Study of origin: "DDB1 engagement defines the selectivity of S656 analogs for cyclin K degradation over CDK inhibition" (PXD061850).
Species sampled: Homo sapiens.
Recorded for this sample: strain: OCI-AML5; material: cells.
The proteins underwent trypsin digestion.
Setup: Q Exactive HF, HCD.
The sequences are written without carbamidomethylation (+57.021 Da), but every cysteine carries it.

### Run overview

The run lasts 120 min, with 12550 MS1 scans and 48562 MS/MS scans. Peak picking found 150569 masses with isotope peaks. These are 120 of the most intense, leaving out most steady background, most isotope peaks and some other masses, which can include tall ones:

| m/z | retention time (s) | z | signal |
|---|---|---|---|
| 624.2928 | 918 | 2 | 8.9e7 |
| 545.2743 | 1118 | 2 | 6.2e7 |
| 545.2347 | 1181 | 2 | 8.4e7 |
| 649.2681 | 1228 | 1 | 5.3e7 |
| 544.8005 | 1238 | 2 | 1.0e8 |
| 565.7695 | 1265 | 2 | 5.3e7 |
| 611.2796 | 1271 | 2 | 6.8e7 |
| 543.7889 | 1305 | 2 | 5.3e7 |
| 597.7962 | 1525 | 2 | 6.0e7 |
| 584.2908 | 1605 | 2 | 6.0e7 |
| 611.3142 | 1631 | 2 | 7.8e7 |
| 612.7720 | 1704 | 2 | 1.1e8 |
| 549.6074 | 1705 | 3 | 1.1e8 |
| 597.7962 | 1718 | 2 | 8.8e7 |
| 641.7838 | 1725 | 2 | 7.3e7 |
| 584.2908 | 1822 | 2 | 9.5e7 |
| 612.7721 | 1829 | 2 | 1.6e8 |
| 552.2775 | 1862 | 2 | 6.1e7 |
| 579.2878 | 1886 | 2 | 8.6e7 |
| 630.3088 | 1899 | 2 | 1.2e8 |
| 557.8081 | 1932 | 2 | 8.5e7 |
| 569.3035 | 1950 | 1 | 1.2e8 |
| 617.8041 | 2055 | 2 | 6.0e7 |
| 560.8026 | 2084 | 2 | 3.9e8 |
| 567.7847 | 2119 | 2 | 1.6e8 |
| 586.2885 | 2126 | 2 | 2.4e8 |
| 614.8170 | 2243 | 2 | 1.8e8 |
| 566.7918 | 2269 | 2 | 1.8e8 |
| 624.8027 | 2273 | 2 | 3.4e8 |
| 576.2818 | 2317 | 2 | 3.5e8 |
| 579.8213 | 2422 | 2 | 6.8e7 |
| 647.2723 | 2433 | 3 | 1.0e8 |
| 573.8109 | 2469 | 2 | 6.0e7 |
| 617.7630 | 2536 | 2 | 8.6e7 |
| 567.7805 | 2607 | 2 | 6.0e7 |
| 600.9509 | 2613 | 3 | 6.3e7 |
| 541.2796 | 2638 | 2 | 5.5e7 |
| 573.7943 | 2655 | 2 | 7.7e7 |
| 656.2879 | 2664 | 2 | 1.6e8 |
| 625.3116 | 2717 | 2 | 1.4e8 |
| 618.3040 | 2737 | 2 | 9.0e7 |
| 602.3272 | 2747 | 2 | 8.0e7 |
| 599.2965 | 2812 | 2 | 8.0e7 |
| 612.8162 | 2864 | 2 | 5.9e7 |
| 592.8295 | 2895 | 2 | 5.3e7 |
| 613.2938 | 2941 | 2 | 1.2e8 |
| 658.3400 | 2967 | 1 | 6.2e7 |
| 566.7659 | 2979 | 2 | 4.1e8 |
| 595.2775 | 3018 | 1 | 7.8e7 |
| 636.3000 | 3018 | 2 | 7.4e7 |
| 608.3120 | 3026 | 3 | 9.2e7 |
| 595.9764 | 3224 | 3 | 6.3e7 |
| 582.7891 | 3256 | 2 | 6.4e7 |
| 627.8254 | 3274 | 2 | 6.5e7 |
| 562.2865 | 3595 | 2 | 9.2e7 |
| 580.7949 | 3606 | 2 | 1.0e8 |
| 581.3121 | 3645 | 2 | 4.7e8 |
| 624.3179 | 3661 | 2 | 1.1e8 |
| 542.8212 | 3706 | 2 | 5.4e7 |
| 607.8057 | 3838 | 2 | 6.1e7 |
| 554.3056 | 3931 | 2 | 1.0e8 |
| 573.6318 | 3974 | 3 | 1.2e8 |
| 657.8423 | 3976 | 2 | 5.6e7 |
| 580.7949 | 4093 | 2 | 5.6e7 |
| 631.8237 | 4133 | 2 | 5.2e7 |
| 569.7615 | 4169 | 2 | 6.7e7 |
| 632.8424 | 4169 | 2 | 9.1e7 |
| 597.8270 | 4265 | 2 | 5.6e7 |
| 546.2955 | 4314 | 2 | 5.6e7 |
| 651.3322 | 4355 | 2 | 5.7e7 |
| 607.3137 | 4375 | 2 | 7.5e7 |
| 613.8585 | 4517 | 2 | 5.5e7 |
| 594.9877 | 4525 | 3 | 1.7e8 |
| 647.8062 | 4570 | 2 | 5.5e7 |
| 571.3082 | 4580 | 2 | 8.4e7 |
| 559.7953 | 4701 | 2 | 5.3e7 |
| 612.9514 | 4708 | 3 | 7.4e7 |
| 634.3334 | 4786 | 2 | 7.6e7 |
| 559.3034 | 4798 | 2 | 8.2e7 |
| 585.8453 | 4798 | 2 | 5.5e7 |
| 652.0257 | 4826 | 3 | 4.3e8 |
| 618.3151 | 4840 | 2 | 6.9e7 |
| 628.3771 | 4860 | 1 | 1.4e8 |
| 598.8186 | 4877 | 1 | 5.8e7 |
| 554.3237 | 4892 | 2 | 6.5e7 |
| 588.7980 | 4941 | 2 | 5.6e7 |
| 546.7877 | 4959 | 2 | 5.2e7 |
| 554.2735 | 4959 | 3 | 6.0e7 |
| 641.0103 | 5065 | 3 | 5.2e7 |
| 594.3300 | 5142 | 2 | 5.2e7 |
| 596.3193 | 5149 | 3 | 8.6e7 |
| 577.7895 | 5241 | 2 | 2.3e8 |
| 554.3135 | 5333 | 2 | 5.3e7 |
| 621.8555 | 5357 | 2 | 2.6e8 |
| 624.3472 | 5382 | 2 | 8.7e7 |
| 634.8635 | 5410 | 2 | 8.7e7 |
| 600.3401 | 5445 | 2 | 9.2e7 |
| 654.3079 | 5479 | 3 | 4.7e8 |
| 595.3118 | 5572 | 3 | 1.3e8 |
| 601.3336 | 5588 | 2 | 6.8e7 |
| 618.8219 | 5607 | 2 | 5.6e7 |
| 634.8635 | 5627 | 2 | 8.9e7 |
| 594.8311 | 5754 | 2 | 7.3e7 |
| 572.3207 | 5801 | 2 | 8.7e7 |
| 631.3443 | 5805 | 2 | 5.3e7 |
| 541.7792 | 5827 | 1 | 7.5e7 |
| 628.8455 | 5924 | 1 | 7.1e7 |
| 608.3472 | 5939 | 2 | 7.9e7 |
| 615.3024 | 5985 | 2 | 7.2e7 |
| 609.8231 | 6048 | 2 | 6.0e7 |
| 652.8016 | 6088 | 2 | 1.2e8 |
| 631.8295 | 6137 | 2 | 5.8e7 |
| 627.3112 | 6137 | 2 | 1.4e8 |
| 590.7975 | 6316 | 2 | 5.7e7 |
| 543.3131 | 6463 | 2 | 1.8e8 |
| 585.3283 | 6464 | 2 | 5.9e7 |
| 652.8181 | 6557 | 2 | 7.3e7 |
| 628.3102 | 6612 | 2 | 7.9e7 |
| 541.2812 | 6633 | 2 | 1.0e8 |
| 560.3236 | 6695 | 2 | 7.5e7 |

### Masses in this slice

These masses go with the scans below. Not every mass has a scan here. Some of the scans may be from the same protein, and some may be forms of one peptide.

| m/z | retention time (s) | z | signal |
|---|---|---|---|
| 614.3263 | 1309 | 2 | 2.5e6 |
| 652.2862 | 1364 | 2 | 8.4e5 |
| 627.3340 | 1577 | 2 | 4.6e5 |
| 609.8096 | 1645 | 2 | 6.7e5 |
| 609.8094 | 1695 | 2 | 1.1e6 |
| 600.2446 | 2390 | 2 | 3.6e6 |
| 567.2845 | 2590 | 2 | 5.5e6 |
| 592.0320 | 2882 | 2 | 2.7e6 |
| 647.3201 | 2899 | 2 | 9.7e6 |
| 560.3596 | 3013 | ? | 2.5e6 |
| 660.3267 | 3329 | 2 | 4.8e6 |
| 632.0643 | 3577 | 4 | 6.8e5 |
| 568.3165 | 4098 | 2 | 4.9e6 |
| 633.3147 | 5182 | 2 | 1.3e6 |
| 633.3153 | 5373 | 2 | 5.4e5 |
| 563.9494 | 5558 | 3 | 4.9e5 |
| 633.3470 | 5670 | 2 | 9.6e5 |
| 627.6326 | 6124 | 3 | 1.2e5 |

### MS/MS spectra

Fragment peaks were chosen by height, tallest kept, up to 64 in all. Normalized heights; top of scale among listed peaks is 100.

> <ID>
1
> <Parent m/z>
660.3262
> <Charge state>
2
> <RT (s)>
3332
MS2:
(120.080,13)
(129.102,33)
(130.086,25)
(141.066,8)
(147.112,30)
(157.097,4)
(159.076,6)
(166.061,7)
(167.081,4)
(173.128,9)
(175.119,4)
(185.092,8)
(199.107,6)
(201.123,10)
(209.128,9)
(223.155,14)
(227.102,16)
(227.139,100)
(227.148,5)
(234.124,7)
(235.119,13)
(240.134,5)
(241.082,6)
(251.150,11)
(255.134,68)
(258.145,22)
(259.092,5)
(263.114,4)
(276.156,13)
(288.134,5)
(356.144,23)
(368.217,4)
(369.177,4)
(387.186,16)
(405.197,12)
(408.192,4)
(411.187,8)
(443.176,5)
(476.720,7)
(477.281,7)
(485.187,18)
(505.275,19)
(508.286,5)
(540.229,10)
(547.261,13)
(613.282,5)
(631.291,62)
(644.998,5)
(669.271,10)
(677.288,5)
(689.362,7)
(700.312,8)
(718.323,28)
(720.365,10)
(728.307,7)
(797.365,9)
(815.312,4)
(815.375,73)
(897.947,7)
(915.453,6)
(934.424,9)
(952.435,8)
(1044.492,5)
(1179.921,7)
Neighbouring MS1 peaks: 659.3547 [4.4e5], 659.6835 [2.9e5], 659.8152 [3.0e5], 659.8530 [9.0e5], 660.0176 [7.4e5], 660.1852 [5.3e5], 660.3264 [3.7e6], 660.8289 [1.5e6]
Ions assigned: y1 (147.11); y2 (276.16); y3 (405.20); y5 (631.29); y6 (718.32); y7 (815.38); y7 2+ (408.19); y8 (952.44); y8 2+ (476.72); b2 (255.13); b3 (368.22); b4 (505.28); b6 (689.36); b8 (915.45); b9 (1044.49); y1-H2O (129.10); y1-NH3 (130.09); y2-H2O (258.15); y3-H2O (387.19); y5-H2O (613.28); y6-H2O (700.31); y7-H2O (797.37); y8-H2O (934.42); a2 (227.14); a4 (477.28); int. PS-CO (157.10); int. PS-H2O (167.08); int. PS (185.09); int. PE-CO (199.11); int. LH-CO (223.16); int. PE (227.10); int. HP (235.12); int. EE-H2O (241.08); int. LH (251.15); int. EE (259.09); int. PEE (356.14); int. PSPE (411.19); int. SPEE (443.18); int. PEEE (485.19); int. PSPEE (540.23); int. PSPEEE (669.27)
Likeliest peptide: (+26.02)-DLLHPSPEEEK
Certainty: strong, 90%
Alternatives: none
Protein: Small ribosomal subunit protein eS27 (RPS27, P42677)

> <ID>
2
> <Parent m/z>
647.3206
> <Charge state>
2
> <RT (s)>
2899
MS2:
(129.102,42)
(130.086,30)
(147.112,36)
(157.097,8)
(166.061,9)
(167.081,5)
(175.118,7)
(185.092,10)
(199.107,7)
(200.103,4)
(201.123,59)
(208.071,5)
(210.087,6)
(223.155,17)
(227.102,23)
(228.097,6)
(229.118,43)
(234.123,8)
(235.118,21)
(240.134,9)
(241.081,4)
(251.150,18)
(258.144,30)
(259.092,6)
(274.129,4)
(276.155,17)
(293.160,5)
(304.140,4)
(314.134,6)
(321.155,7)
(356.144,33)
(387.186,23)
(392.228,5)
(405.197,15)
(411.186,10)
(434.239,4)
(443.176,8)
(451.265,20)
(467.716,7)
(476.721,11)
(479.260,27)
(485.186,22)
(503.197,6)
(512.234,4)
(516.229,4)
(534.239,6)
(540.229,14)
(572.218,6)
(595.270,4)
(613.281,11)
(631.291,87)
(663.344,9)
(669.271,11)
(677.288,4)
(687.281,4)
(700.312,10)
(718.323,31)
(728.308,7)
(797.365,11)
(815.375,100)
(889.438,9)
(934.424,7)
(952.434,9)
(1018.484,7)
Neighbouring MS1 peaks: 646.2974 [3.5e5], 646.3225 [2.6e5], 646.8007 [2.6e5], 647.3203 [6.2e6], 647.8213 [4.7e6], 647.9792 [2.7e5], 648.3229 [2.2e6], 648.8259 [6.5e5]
Against scan 1, this peptide measures about 26.01 Da lighter. The peaks in common include scan 1's y1, y2, y3, y5, y6, y7, y8 and y8 2+. Moved by the same mass: scan 1's b2 to 229.12, b4 to 479.26, b6 to 663.34, b8 to 889.44, b9 to 1018.48.
Ions assigned: y1 (147.11); y2 (276.16); y3 (405.20); y4 (534.24); y5 (631.29); y6 (718.32); y7 (815.38); y8 (952.43); y8 2+ (476.72); b2 (229.12); b4 (479.26); b6 (663.34); b8 (889.44); b9 (1018.48); y1-H2O (129.10); y1-NH3 (130.09); y2-H2O (258.14); y3-H2O (387.19); y4-H2O (516.23); y5-H2O (613.28); y6-H2O (700.31); y7-H2O (797.37); y8-H2O (934.42); y8-H2O 2+ (467.72); a2 (201.12); a4 (451.27); int. PS-CO (157.10); int. PS-H2O (167.08); int. PS (185.09); int. PE-CO (199.11); int. LH-CO (223.16); int. PE (227.10); int. HP (235.12); int. EE-H2O (241.08); int. LH (251.15); int. EE (259.09); int. SPE (314.13); int. PEE (356.14); int. PSPE (411.19); int. SPEE (443.18); int. PEEE (485.19); int. PSPEE (540.23); int. PSPEEE (669.27)
Likeliest peptide: DLLHPSPEEEK
Certainty: very strong, 99%
Alternatives: none
Protein: Small ribosomal subunit protein eS27 (RPS27, P42677)

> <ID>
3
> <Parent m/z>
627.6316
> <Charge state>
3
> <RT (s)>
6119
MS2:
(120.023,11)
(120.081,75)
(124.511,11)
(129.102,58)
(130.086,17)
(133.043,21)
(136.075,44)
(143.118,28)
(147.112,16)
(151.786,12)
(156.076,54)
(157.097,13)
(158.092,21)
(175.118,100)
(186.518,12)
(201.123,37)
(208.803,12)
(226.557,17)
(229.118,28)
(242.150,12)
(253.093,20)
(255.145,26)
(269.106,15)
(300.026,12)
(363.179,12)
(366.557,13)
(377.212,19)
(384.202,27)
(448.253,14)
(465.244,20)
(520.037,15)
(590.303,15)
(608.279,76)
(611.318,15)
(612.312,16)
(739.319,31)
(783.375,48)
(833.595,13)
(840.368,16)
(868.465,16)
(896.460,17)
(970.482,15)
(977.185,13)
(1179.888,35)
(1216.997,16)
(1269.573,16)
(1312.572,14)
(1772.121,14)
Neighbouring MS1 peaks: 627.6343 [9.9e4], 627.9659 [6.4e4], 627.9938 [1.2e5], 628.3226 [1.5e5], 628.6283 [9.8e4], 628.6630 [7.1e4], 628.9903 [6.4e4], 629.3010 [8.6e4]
Ions assigned: y1 (175.12); y3 (377.21); y4 (448.25); y5 (608.28); y6 (739.32); y7 (840.37); y11 (1269.57); b2 (229.12); b5 (612.31); b8 (970.48); y1-NH3 (158.09); b6-H2O 2+ (363.18); a2 (201.12); int. HM (269.11); int. FVH (384.20); F immonium (120.08); C(cam) immonium (133.04)
Likeliest peptide: VEFVHMLNATMCATTR
Certainty: very strong, 99%
Alternatives: none
Protein: Serine--tRNA ligase, cytoplasmic (SARS1, P49591)

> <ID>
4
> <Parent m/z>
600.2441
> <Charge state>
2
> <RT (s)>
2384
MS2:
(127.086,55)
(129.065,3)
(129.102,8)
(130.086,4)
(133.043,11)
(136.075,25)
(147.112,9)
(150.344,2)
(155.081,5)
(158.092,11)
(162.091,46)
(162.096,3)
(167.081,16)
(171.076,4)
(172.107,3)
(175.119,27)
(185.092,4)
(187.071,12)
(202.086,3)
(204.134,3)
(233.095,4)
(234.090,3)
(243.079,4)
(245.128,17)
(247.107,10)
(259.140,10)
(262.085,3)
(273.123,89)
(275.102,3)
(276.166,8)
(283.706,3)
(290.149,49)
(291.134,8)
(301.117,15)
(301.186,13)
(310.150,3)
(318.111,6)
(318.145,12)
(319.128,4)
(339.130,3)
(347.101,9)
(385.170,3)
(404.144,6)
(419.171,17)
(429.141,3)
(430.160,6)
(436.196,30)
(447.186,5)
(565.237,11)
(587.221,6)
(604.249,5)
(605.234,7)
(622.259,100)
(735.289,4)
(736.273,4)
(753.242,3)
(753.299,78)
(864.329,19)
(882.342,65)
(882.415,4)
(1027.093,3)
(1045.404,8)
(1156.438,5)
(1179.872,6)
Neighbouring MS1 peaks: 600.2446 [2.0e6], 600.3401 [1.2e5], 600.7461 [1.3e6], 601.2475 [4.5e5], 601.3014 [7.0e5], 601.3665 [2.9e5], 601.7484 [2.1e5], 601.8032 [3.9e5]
Ions assigned: y1 (175.12); y2 (276.17); y3 (436.20); y4 (565.24); y5 (622.26); y6 (753.30); y7 (882.34); y8 (1045.40); b1 (155.08); b2 (318.15); b3 (447.19); y1-NH3 (158.09); y2-NH3 (259.14); y3-NH3 (419.17); y5-H2O (604.25); y5-NH3 (605.23); y6-H2O (735.29); y6-NH3 (736.27); y7-H2O (864.33); b2-NH3 (301.12); b3-NH3 (430.16); a1 (127.09); a2 (290.15); int. GE (187.07); int. CT-CO (234.09); int. CT (262.09); int. EMG (318.11); int. GEC (347.10); C(cam) immonium (133.04); Y immonium (136.08)
Likeliest peptide: (+26.02)-QYEMGECTR
Certainty: strong, 90%
Alternatives: none
Protein: Splicing factor U2AF 35 kDa subunit (U2AF1, Q01081) (or a close relative)

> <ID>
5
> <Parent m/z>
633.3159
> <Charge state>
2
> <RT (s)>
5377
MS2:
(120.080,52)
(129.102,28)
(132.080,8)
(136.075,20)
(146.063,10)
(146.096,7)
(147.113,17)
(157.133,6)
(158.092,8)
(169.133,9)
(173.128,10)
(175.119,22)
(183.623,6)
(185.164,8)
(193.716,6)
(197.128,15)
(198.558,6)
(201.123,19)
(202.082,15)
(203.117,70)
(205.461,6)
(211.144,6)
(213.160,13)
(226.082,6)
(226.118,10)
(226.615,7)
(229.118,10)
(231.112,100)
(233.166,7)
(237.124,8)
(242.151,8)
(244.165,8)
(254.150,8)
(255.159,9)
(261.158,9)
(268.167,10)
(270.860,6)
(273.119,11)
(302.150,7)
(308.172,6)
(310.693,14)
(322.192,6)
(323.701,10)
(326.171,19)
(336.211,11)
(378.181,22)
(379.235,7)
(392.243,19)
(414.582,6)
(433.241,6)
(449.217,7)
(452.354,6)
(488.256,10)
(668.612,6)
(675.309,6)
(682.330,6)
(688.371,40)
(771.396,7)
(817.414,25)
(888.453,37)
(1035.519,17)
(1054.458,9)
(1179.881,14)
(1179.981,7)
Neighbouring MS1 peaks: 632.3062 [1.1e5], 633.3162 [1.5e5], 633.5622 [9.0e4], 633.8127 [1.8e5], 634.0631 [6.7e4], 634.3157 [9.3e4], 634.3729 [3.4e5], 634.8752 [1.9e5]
Ions assigned: y1 (175.12); y4 (488.26); y6 (688.37); y7 (817.41); y8 (888.45); y9 (1035.52); b2 (231.11); b3 (378.18); b4 (449.22); y1-NH3 (158.09); a1 (146.10); a2 (203.12); int. SI-CO (173.13); int. SI (201.12); F immonium (120.08)
Likeliest peptide: (+26.02)-FGFAESIANQR
Certainty: strong, 85%
Alternatives: none of these, very weak, 15%
Protein: Exosome complex component RRP45 (EXOSC9, Q06265)

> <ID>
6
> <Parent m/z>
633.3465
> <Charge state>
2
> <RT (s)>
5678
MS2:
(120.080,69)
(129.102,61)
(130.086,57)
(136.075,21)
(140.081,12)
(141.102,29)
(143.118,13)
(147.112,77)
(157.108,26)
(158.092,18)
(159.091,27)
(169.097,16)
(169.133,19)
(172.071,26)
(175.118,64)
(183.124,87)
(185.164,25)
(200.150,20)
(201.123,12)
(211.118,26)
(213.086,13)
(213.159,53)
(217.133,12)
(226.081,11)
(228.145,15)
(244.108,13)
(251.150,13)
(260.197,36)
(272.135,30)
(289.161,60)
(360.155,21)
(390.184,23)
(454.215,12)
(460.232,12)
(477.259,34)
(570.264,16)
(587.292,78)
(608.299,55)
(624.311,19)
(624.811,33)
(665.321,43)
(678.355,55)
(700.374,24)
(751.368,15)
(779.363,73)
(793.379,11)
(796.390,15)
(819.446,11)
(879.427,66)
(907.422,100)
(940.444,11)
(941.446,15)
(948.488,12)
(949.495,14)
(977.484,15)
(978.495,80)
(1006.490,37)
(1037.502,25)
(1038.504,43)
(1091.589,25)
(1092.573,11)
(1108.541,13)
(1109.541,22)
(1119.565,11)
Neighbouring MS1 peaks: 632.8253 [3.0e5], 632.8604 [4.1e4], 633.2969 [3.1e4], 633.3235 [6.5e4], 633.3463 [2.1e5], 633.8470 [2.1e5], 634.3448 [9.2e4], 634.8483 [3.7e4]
Ions assigned: y1 (147.11); y2 (260.20); b1 (183.12); b3 (477.26); b4 (608.30); b5 (665.32); b6 (779.36); b6 2+ (390.18); b7 (907.42); b7 2+ (454.22); b8 (1006.49); b9 (1119.57); y1-H2O (129.10); y1-NH3 (130.09); b3-NH3 (460.23); a6 (751.37); a7 (879.43); a8 (978.50); F immonium (120.08)
Likeliest peptide: (+26.02)-RFFMGNQVLK
Certainty: moderate, 70%
Alternatives: none of these, very weak, 30%
Protein: X-ray repair cross-complementing protein 5 (XRCC5, P13010), if the peptide is right

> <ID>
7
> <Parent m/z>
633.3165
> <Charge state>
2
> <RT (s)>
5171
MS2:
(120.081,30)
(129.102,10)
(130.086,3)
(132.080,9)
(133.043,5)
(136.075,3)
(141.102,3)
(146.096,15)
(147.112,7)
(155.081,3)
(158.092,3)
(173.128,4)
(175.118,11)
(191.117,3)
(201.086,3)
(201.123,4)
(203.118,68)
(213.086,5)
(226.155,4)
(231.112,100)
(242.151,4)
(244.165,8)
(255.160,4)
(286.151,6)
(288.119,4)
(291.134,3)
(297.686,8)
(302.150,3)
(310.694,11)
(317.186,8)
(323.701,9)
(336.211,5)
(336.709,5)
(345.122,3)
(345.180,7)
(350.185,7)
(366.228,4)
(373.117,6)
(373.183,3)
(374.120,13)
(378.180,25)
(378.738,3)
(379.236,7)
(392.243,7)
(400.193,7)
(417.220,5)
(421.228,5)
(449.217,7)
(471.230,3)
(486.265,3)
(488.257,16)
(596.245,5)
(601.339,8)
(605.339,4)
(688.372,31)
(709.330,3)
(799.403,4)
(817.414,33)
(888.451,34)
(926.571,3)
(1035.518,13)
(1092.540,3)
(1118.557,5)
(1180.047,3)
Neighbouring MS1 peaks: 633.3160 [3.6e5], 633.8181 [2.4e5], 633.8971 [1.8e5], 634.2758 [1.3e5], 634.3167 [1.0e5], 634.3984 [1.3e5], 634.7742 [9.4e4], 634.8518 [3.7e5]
The same precursor as scan 5, but 3 min earlier. The peaks in common include that scan's b3, b4, y1, y4, y6, y7, y8 and y9.
Ions assigned: y1 (175.12); y3 (417.22); y4 (488.26); y5 (601.34); y6 (688.37); y7 (817.41); y8 (888.45); y9 (1035.52); y10 (1092.54); b2 (231.11); b3 (378.18); b4 (449.22); y1-NH3 (158.09); y2-NH3 (286.15); y3-NH3 (400.19); y4-NH3 (471.23); y7-H2O (799.40); a1 (146.10); a2 (203.12); a3 (350.19); int. SI-CO (173.13); int. AE (201.09); int. SI (201.12); int. AES (288.12); F immonium (120.08)
Likeliest peptide: (+26.02)-FGFAESIANQR
Certainty: strong, 85%
Alternatives: none of these, very weak, 15%
Protein: Exosome complex component RRP45 (EXOSC9, Q06265)

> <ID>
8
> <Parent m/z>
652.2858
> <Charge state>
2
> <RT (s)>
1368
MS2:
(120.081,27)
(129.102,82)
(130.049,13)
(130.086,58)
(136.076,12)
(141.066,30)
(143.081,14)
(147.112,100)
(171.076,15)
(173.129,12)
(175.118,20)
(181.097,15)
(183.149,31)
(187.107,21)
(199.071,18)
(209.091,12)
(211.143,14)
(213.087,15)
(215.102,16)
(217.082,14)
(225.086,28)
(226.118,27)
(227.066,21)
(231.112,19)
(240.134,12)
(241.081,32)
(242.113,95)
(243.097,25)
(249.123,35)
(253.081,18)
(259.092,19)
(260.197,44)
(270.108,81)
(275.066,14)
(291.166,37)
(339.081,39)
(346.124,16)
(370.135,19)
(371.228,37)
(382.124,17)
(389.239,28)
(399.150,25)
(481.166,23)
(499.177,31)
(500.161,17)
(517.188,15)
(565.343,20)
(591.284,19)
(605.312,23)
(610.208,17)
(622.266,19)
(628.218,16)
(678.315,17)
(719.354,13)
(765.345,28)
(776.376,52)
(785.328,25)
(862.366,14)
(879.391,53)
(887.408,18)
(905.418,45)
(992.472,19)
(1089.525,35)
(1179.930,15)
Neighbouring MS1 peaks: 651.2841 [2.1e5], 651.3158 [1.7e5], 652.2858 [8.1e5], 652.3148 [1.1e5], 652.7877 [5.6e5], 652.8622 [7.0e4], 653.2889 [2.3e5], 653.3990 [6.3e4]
Ions assigned: y1 (147.11); y2 (260.20); y3 (389.24); y5 (605.31); y6 (719.35); y7 (776.38); y8 (905.42); b1 (141.07); b2 (270.11); b3 (399.15); y1-H2O (129.10); y1-NH3 (130.09); y3-H2O (371.23); y8-H2O (887.41); b2-NH3 (253.08); b3-NH3 (382.12); a2 (242.11); int. SEE (346.12)
Likeliest peptide: (+26.02)-NEEEGNSEEIK
Certainty: strong, 85%
Alternatives: none of these, very weak, 15%
Protein: CAAX prenyl protease 1 homolog (ZMPSTE24, O75844)

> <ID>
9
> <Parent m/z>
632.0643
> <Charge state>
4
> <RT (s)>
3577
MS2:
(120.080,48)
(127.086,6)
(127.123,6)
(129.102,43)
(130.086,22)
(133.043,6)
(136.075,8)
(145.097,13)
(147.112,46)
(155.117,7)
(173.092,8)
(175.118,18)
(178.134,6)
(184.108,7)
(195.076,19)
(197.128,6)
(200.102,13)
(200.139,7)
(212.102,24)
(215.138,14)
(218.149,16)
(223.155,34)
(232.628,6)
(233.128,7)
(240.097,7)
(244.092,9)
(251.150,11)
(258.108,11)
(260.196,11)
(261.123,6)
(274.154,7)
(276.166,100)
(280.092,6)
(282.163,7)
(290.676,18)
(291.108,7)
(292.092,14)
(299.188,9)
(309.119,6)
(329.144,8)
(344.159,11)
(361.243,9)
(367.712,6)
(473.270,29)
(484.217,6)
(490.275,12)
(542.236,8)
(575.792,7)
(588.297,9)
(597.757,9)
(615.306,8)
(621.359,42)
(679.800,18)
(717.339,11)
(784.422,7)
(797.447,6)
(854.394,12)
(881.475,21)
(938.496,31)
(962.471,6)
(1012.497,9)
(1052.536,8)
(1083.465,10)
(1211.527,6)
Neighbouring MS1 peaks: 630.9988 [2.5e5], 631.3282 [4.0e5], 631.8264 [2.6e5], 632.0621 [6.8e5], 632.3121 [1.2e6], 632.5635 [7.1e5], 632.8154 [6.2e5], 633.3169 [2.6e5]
Ions assigned: y1 (147.11); y2 (218.15); y5 (473.27); y6 (588.30); y7 (717.34); y8 (854.39); y10 (1083.47); y10 2+ (542.24); y11 (1211.53); y12 2+ (679.80); b1 (155.12); b7 (797.45); y1-H2O (129.10); y1-NH3 (130.09); y2-H2O (200.14); y11-NH3 2+ (597.76); a1 (127.12); int. AQE (329.14); F immonium (120.08)
Likeliest peptide: (+26.02)-KKDQVTAQEIFQDNHEDGPTAK
Certainty: moderate, 75%
Alternatives: none of these, very weak, 25%
Protein: X-ray repair cross-complementing protein 5 (XRCC5, P13010), if the peptide is right

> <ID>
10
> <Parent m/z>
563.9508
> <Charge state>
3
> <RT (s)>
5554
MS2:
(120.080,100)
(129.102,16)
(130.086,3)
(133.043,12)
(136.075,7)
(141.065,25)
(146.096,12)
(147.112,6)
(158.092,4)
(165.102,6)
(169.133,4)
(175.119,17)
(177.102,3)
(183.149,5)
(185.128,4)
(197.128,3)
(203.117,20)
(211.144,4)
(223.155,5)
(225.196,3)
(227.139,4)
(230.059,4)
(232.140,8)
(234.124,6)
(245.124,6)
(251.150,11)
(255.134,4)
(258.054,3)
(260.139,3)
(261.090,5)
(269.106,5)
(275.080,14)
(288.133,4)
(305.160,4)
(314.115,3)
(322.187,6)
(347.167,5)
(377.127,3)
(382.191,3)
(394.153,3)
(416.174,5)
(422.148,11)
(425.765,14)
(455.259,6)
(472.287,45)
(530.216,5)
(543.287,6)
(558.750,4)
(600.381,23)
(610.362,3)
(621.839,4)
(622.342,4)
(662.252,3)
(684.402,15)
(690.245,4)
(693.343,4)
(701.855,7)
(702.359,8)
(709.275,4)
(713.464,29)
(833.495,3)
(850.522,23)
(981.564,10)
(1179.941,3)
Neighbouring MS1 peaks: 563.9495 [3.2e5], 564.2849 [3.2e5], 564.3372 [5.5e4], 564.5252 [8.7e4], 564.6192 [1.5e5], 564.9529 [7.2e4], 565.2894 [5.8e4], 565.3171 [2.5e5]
Ions assigned: y1 (175.12); y4 (472.29); y5 (600.38); y6 (713.46); y7 (850.52); y7 2+ (425.77); y8 (981.56); y10 2+ (621.84); y11 2+ (701.86); b2 (141.07); b3 (288.13); b6 (709.28); y1-NH3 (158.09); y2-NH3 (245.12); y4-NH3 (455.26); y7-NH3 (833.50); y11-NH3 2+ (693.34); a3 (260.14); int. PI-CO (183.15); int. PI (211.14); int. HL-CO (223.16); int. HL (251.15); int. MH (269.11); int. CN (275.08); int. MHL (382.19); int. FMH (416.17); int. FCN (422.15); int. NFMH (530.22); F immonium (120.08); C(cam) immonium (133.04); y10 2+ iso1 (622.34); y11 2+ iso1 (702.36)
Likeliest peptide: (+26.02)-GGFCNFMHLKPISR
Certainty: strong, 85%
Alternatives: none of these, very weak, 15%
Protein: Splicing factor U2AF 35 kDa subunit (U2AF1, Q01081)

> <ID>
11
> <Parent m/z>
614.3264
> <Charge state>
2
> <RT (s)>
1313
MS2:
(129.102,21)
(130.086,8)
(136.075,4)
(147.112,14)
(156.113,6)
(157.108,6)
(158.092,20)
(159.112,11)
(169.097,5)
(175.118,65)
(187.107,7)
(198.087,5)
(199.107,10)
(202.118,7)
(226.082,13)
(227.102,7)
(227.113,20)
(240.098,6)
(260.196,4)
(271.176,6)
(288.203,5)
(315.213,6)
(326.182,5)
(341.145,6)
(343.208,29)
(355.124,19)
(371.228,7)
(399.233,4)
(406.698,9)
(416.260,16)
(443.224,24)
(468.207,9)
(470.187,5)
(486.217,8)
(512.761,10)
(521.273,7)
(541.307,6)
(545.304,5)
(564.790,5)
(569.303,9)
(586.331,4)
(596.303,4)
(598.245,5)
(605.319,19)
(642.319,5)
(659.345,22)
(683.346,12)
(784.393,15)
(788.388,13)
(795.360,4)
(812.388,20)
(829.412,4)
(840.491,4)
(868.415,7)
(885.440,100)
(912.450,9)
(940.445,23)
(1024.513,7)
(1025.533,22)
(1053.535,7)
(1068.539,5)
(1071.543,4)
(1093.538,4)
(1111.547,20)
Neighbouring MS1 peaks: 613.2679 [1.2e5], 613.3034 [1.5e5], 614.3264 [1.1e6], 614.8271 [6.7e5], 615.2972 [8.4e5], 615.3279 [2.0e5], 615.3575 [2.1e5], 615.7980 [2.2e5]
Ions assigned: y1 (175.12); y2 (288.20); y3 (416.26); y4 (545.30); y5 (659.35); y6 (788.39); y7 (885.44); y7 2+ (443.22); y8 2+ (521.27); y9 2+ (564.79); b2 (187.11); b3 (343.21); b5 (569.30); b6 (683.35); b7 (812.39); b7 2+ (406.70); b8 (940.45); b9 (1053.54); y1-H2O (157.11); y1-NH3 (158.09); y2-NH3 (271.18); y3-NH3 (399.23); y5-NH3 (642.32); y7-NH3 (868.42); y8-NH3 (1024.51); y8-NH3 2+ (512.76); y9-NH3 (1111.55); b2-H2O (169.10); b3-NH3 (326.18); b7-NH3 (795.36); a2 (159.11); a3 (315.21); a5 (541.31); a7 (784.39); a8 (912.45); a9 (1025.53); p-H2O 2+ (605.32); int. PE-CO (199.11); int. PE (227.10); int. PEN (341.15); int. PENE (470.19); int. PENEQ (598.25)
Likeliest peptide: VSRPENEQLR
Certainty: very strong, 99%
Alternatives: none
Protein: Protein LSM14 homolog A (LSM14A, Q8ND56)

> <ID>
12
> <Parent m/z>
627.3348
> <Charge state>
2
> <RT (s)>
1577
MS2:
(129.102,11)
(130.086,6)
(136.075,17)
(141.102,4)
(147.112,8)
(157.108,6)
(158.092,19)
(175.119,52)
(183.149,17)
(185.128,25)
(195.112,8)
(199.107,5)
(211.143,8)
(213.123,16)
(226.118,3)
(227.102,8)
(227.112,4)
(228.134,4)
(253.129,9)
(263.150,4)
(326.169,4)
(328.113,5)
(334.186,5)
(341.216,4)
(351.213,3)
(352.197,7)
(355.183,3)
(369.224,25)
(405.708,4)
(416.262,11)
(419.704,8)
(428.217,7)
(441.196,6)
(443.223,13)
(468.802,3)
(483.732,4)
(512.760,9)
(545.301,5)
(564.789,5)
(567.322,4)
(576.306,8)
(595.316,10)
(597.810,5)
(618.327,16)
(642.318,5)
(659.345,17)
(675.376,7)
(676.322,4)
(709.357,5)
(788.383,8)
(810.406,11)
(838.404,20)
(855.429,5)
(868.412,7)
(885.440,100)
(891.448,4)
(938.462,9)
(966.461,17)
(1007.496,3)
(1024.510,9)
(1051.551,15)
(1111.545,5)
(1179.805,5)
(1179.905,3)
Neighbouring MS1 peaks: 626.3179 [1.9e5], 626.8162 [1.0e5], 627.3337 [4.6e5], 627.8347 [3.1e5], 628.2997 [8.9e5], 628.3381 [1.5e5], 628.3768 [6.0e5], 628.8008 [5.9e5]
Relative to scan 11, the neutral mass is about 26.02 Da heavier. Shared peaks include scan 11's y1, y3, y4, y5, y6, y7, y7 2+ and y9 2+. Shifted by that mass: that scan's b2 to 213.12, b3 to 369.22, b5 to 595.32, b6 to 709.36, b7 to 838.40.
Ions assigned: y1 (175.12); y3 (416.26); y4 (545.30); y5 (659.35); y6 (788.38); y7 (885.44); y7 2+ (443.22); y9 2+ (564.79); b2 (213.12); b3 (369.22); b5 (595.32); b6 (709.36); b6 2+ (355.18); b7 (838.40); b7 2+ (419.70); b8 (966.46); b8 2+ (483.73); y1-H2O (157.11); y1-NH3 (158.09); y5-NH3 (642.32); y7-NH3 (868.41); y8-NH3 (1024.51); y8-NH3 2+ (512.76); y9-NH3 (1111.55); b2-H2O (195.11); b3-H2O (351.21); b3-NH3 (352.20); a2 (185.13); a5 (567.32); a7 (810.41); a8 (938.46); p-H2O 2+ (618.33); int. PE-CO (199.11); int. PE (227.10)
Likeliest peptide: (+26.02)-VSRPENEQLR
Certainty: strong, 90%
Alternatives: none
Protein: Protein LSM14 homolog A (LSM14A, Q8ND56)

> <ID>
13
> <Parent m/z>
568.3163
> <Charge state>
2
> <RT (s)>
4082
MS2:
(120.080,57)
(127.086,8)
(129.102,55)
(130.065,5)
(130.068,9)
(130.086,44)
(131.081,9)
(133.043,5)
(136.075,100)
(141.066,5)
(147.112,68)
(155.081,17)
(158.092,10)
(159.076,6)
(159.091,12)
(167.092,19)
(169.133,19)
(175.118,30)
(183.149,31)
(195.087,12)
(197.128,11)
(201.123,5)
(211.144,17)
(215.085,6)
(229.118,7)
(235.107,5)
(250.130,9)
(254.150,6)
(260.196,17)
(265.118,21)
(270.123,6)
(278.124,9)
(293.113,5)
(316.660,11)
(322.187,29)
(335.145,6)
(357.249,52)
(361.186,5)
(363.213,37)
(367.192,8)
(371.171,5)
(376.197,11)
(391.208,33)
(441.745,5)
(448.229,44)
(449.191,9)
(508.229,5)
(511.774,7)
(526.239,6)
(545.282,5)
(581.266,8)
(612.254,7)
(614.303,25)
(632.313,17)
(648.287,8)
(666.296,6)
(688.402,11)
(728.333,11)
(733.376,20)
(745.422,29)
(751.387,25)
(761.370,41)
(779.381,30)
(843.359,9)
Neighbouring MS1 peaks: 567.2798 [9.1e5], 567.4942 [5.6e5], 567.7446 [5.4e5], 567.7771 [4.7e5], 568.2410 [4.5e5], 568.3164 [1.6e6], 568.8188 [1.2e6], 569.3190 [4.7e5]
Ions assigned: y1 (147.11); y2 (260.20); y3 (357.25); y6 (688.40); y7 (745.42); y8 2+ (441.75); b2 (197.13); b3 (254.15); b4 (391.21); b5 (448.23); b6 (545.28); b7 (632.31); b7 2+ (316.66); b8 (779.38); y1-H2O (129.10); y1-NH3 (130.09); b7-H2O (614.30); b8-H2O (761.37); a2 (169.13); a4 (363.21); a8 (751.39); int. GP-CO (127.09); int. GP (155.08); int. GH-CO (167.09); int. PL-CO (183.15); int. GH (195.09); int. PL (211.14); int. SF (235.11); F immonium (120.08)
Likeliest peptide: (+26.02)-LGGHGPSFPLK
Certainty: moderate, 70%
Alternatives: none of these, very weak, 30%
Protein: X-ray repair cross-complementing protein 5 (XRCC5, P13010), if the peptide is right

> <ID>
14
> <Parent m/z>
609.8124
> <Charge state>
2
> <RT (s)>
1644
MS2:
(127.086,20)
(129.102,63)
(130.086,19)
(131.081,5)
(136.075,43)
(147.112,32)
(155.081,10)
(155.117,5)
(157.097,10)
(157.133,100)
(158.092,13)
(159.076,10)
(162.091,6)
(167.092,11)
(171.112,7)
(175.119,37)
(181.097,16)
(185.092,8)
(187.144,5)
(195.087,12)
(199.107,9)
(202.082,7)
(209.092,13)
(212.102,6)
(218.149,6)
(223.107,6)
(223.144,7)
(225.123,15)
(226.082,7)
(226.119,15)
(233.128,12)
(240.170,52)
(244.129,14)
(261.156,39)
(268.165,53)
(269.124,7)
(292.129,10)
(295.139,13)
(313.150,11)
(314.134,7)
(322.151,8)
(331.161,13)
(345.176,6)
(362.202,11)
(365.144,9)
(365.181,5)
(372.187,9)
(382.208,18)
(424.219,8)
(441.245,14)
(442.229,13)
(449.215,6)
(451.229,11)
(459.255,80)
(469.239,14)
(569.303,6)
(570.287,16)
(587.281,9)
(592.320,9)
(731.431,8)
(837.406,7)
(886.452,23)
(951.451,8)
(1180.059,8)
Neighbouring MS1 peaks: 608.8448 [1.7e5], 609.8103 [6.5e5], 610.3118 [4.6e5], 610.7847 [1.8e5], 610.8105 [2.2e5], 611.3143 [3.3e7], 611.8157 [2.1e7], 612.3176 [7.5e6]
Ions assigned: y1 (147.11); y2 (261.16); y3 (362.20); y4 (459.26); y7 (837.41); y8 (951.45); b2 (268.17); b3 (382.21); b4 (469.24); y1-H2O (129.10); y1-NH3 (130.09); y2-NH3 (244.13); y3-NH3 (345.18); y4-H2O (441.25); y4-NH3 (442.23); y5-H2O (569.30); y5-NH3 (570.29); b3-NH3 (365.18); b4-H2O (451.23); a2 (240.17); int. PT-CO (171.11); int. PT-H2O (181.10); int. PT (199.11); int. NS (202.08); int. QP (226.12); int. YQ (292.13); int. PTN-H2O (295.14); int. PTN (313.15); int. NSY (365.14); Y immonium (136.08)
Likeliest peptide: (+26.02)-LQNSYQPTNK
Certainty: strong, 90%
Alternatives: none
Protein: Probable ATP-dependent RNA helicase DDX46 (DDX46, Q7L014)

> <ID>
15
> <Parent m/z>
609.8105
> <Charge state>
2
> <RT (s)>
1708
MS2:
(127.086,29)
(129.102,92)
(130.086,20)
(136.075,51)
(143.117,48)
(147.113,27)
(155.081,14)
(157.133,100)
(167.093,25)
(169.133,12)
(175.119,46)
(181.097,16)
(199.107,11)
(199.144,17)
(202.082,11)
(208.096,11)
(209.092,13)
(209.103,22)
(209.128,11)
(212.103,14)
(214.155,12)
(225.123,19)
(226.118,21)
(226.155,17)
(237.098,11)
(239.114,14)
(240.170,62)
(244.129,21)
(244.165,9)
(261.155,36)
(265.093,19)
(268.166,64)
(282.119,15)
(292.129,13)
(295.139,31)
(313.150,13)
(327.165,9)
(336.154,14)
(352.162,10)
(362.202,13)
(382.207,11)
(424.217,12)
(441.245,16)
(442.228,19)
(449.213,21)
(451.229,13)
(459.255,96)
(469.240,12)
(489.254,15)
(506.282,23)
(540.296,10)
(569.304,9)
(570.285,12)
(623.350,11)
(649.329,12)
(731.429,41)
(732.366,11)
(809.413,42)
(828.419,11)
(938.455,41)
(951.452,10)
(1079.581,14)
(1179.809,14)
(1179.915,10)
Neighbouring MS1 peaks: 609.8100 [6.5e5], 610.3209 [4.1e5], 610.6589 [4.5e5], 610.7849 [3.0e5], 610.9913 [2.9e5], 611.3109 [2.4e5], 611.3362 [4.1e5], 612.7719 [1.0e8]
The same precursor as scan 14. The peaks in common include that scan's b2, b3, b4, y1, y2, y3, y4 and y8.
Ions assigned: y1 (147.11); y2 (261.16); y3 (362.20); y4 (459.26); y8 (951.45); b2 (268.17); b3 (382.21); b4 (469.24); y1-H2O (129.10); y1-NH3 (130.09); y2-NH3 (244.13); y4-H2O (441.25); y4-NH3 (442.23); y5-H2O (569.30); y5-NH3 (570.29); y6-H2O (732.37); b4-H2O (451.23); a2 (240.17); int. PTN-H2O (295.14); int. PTN (313.15); int. QPT (327.17); Y immonium (136.08)
Likeliest peptide: (+26.02)-LQNSYQPTNK
Certainty: strong, 90%
Alternatives: none
Protein: Probable ATP-dependent RNA helicase DDX46 (DDX46, Q7L014)

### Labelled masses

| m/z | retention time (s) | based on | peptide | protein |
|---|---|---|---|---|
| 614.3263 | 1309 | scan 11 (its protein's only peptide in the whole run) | VSRPENEQLR | LSM14A (rests on one peptide) |
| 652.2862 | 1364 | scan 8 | (+26.02)-NEEEGNSEEIK | ZMPSTE24 |
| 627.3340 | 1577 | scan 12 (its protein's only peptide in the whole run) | (+26.02)-VSRPENEQLR | LSM14A (rests on one peptide) |
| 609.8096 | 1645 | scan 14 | (+26.02)-LQNSYQPTNK | DDX46 |
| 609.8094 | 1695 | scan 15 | (+26.02)-LQNSYQPTNK | DDX46 |
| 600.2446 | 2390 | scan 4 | (+26.02)-QYEMGECTR | U2AF1 (or a close relative) |
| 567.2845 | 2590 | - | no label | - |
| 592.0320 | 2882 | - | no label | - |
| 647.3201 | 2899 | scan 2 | DLLHPSPEEEK | RPS27 |
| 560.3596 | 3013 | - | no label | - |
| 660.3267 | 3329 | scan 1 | (+26.02)-DLLHPSPEEEK | RPS27 |
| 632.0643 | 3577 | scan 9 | (+26.02)-KKDQVTAQEIFQDNHEDGPTAK (uncertain) | XRCC5, if the peptide is right |
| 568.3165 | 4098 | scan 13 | (+26.02)-LGGHGPSFPLK (uncertain) | XRCC5, if the peptide is right |
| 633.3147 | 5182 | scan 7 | (+26.02)-FGFAESIANQR | EXOSC9 |
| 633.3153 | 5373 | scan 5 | (+26.02)-FGFAESIANQR | EXOSC9 |
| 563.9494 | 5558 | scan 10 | (+26.02)-GGFCNFMHLKPISR | U2AF1 |
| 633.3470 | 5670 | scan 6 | (+26.02)-RFFMGNQVLK (uncertain) | XRCC5, if the peptide is right |
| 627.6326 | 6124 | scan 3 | VEFVHMLNATMCATTR | SARS1 |

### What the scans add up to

- Scans 4 and 10: 2 peptides of Splicing factor U2AF 35 kDa subunit (U2AF1, Q01081). These scans cover residues 157-179 of its 240 residues. 1 of the peptides could also come from a close relative.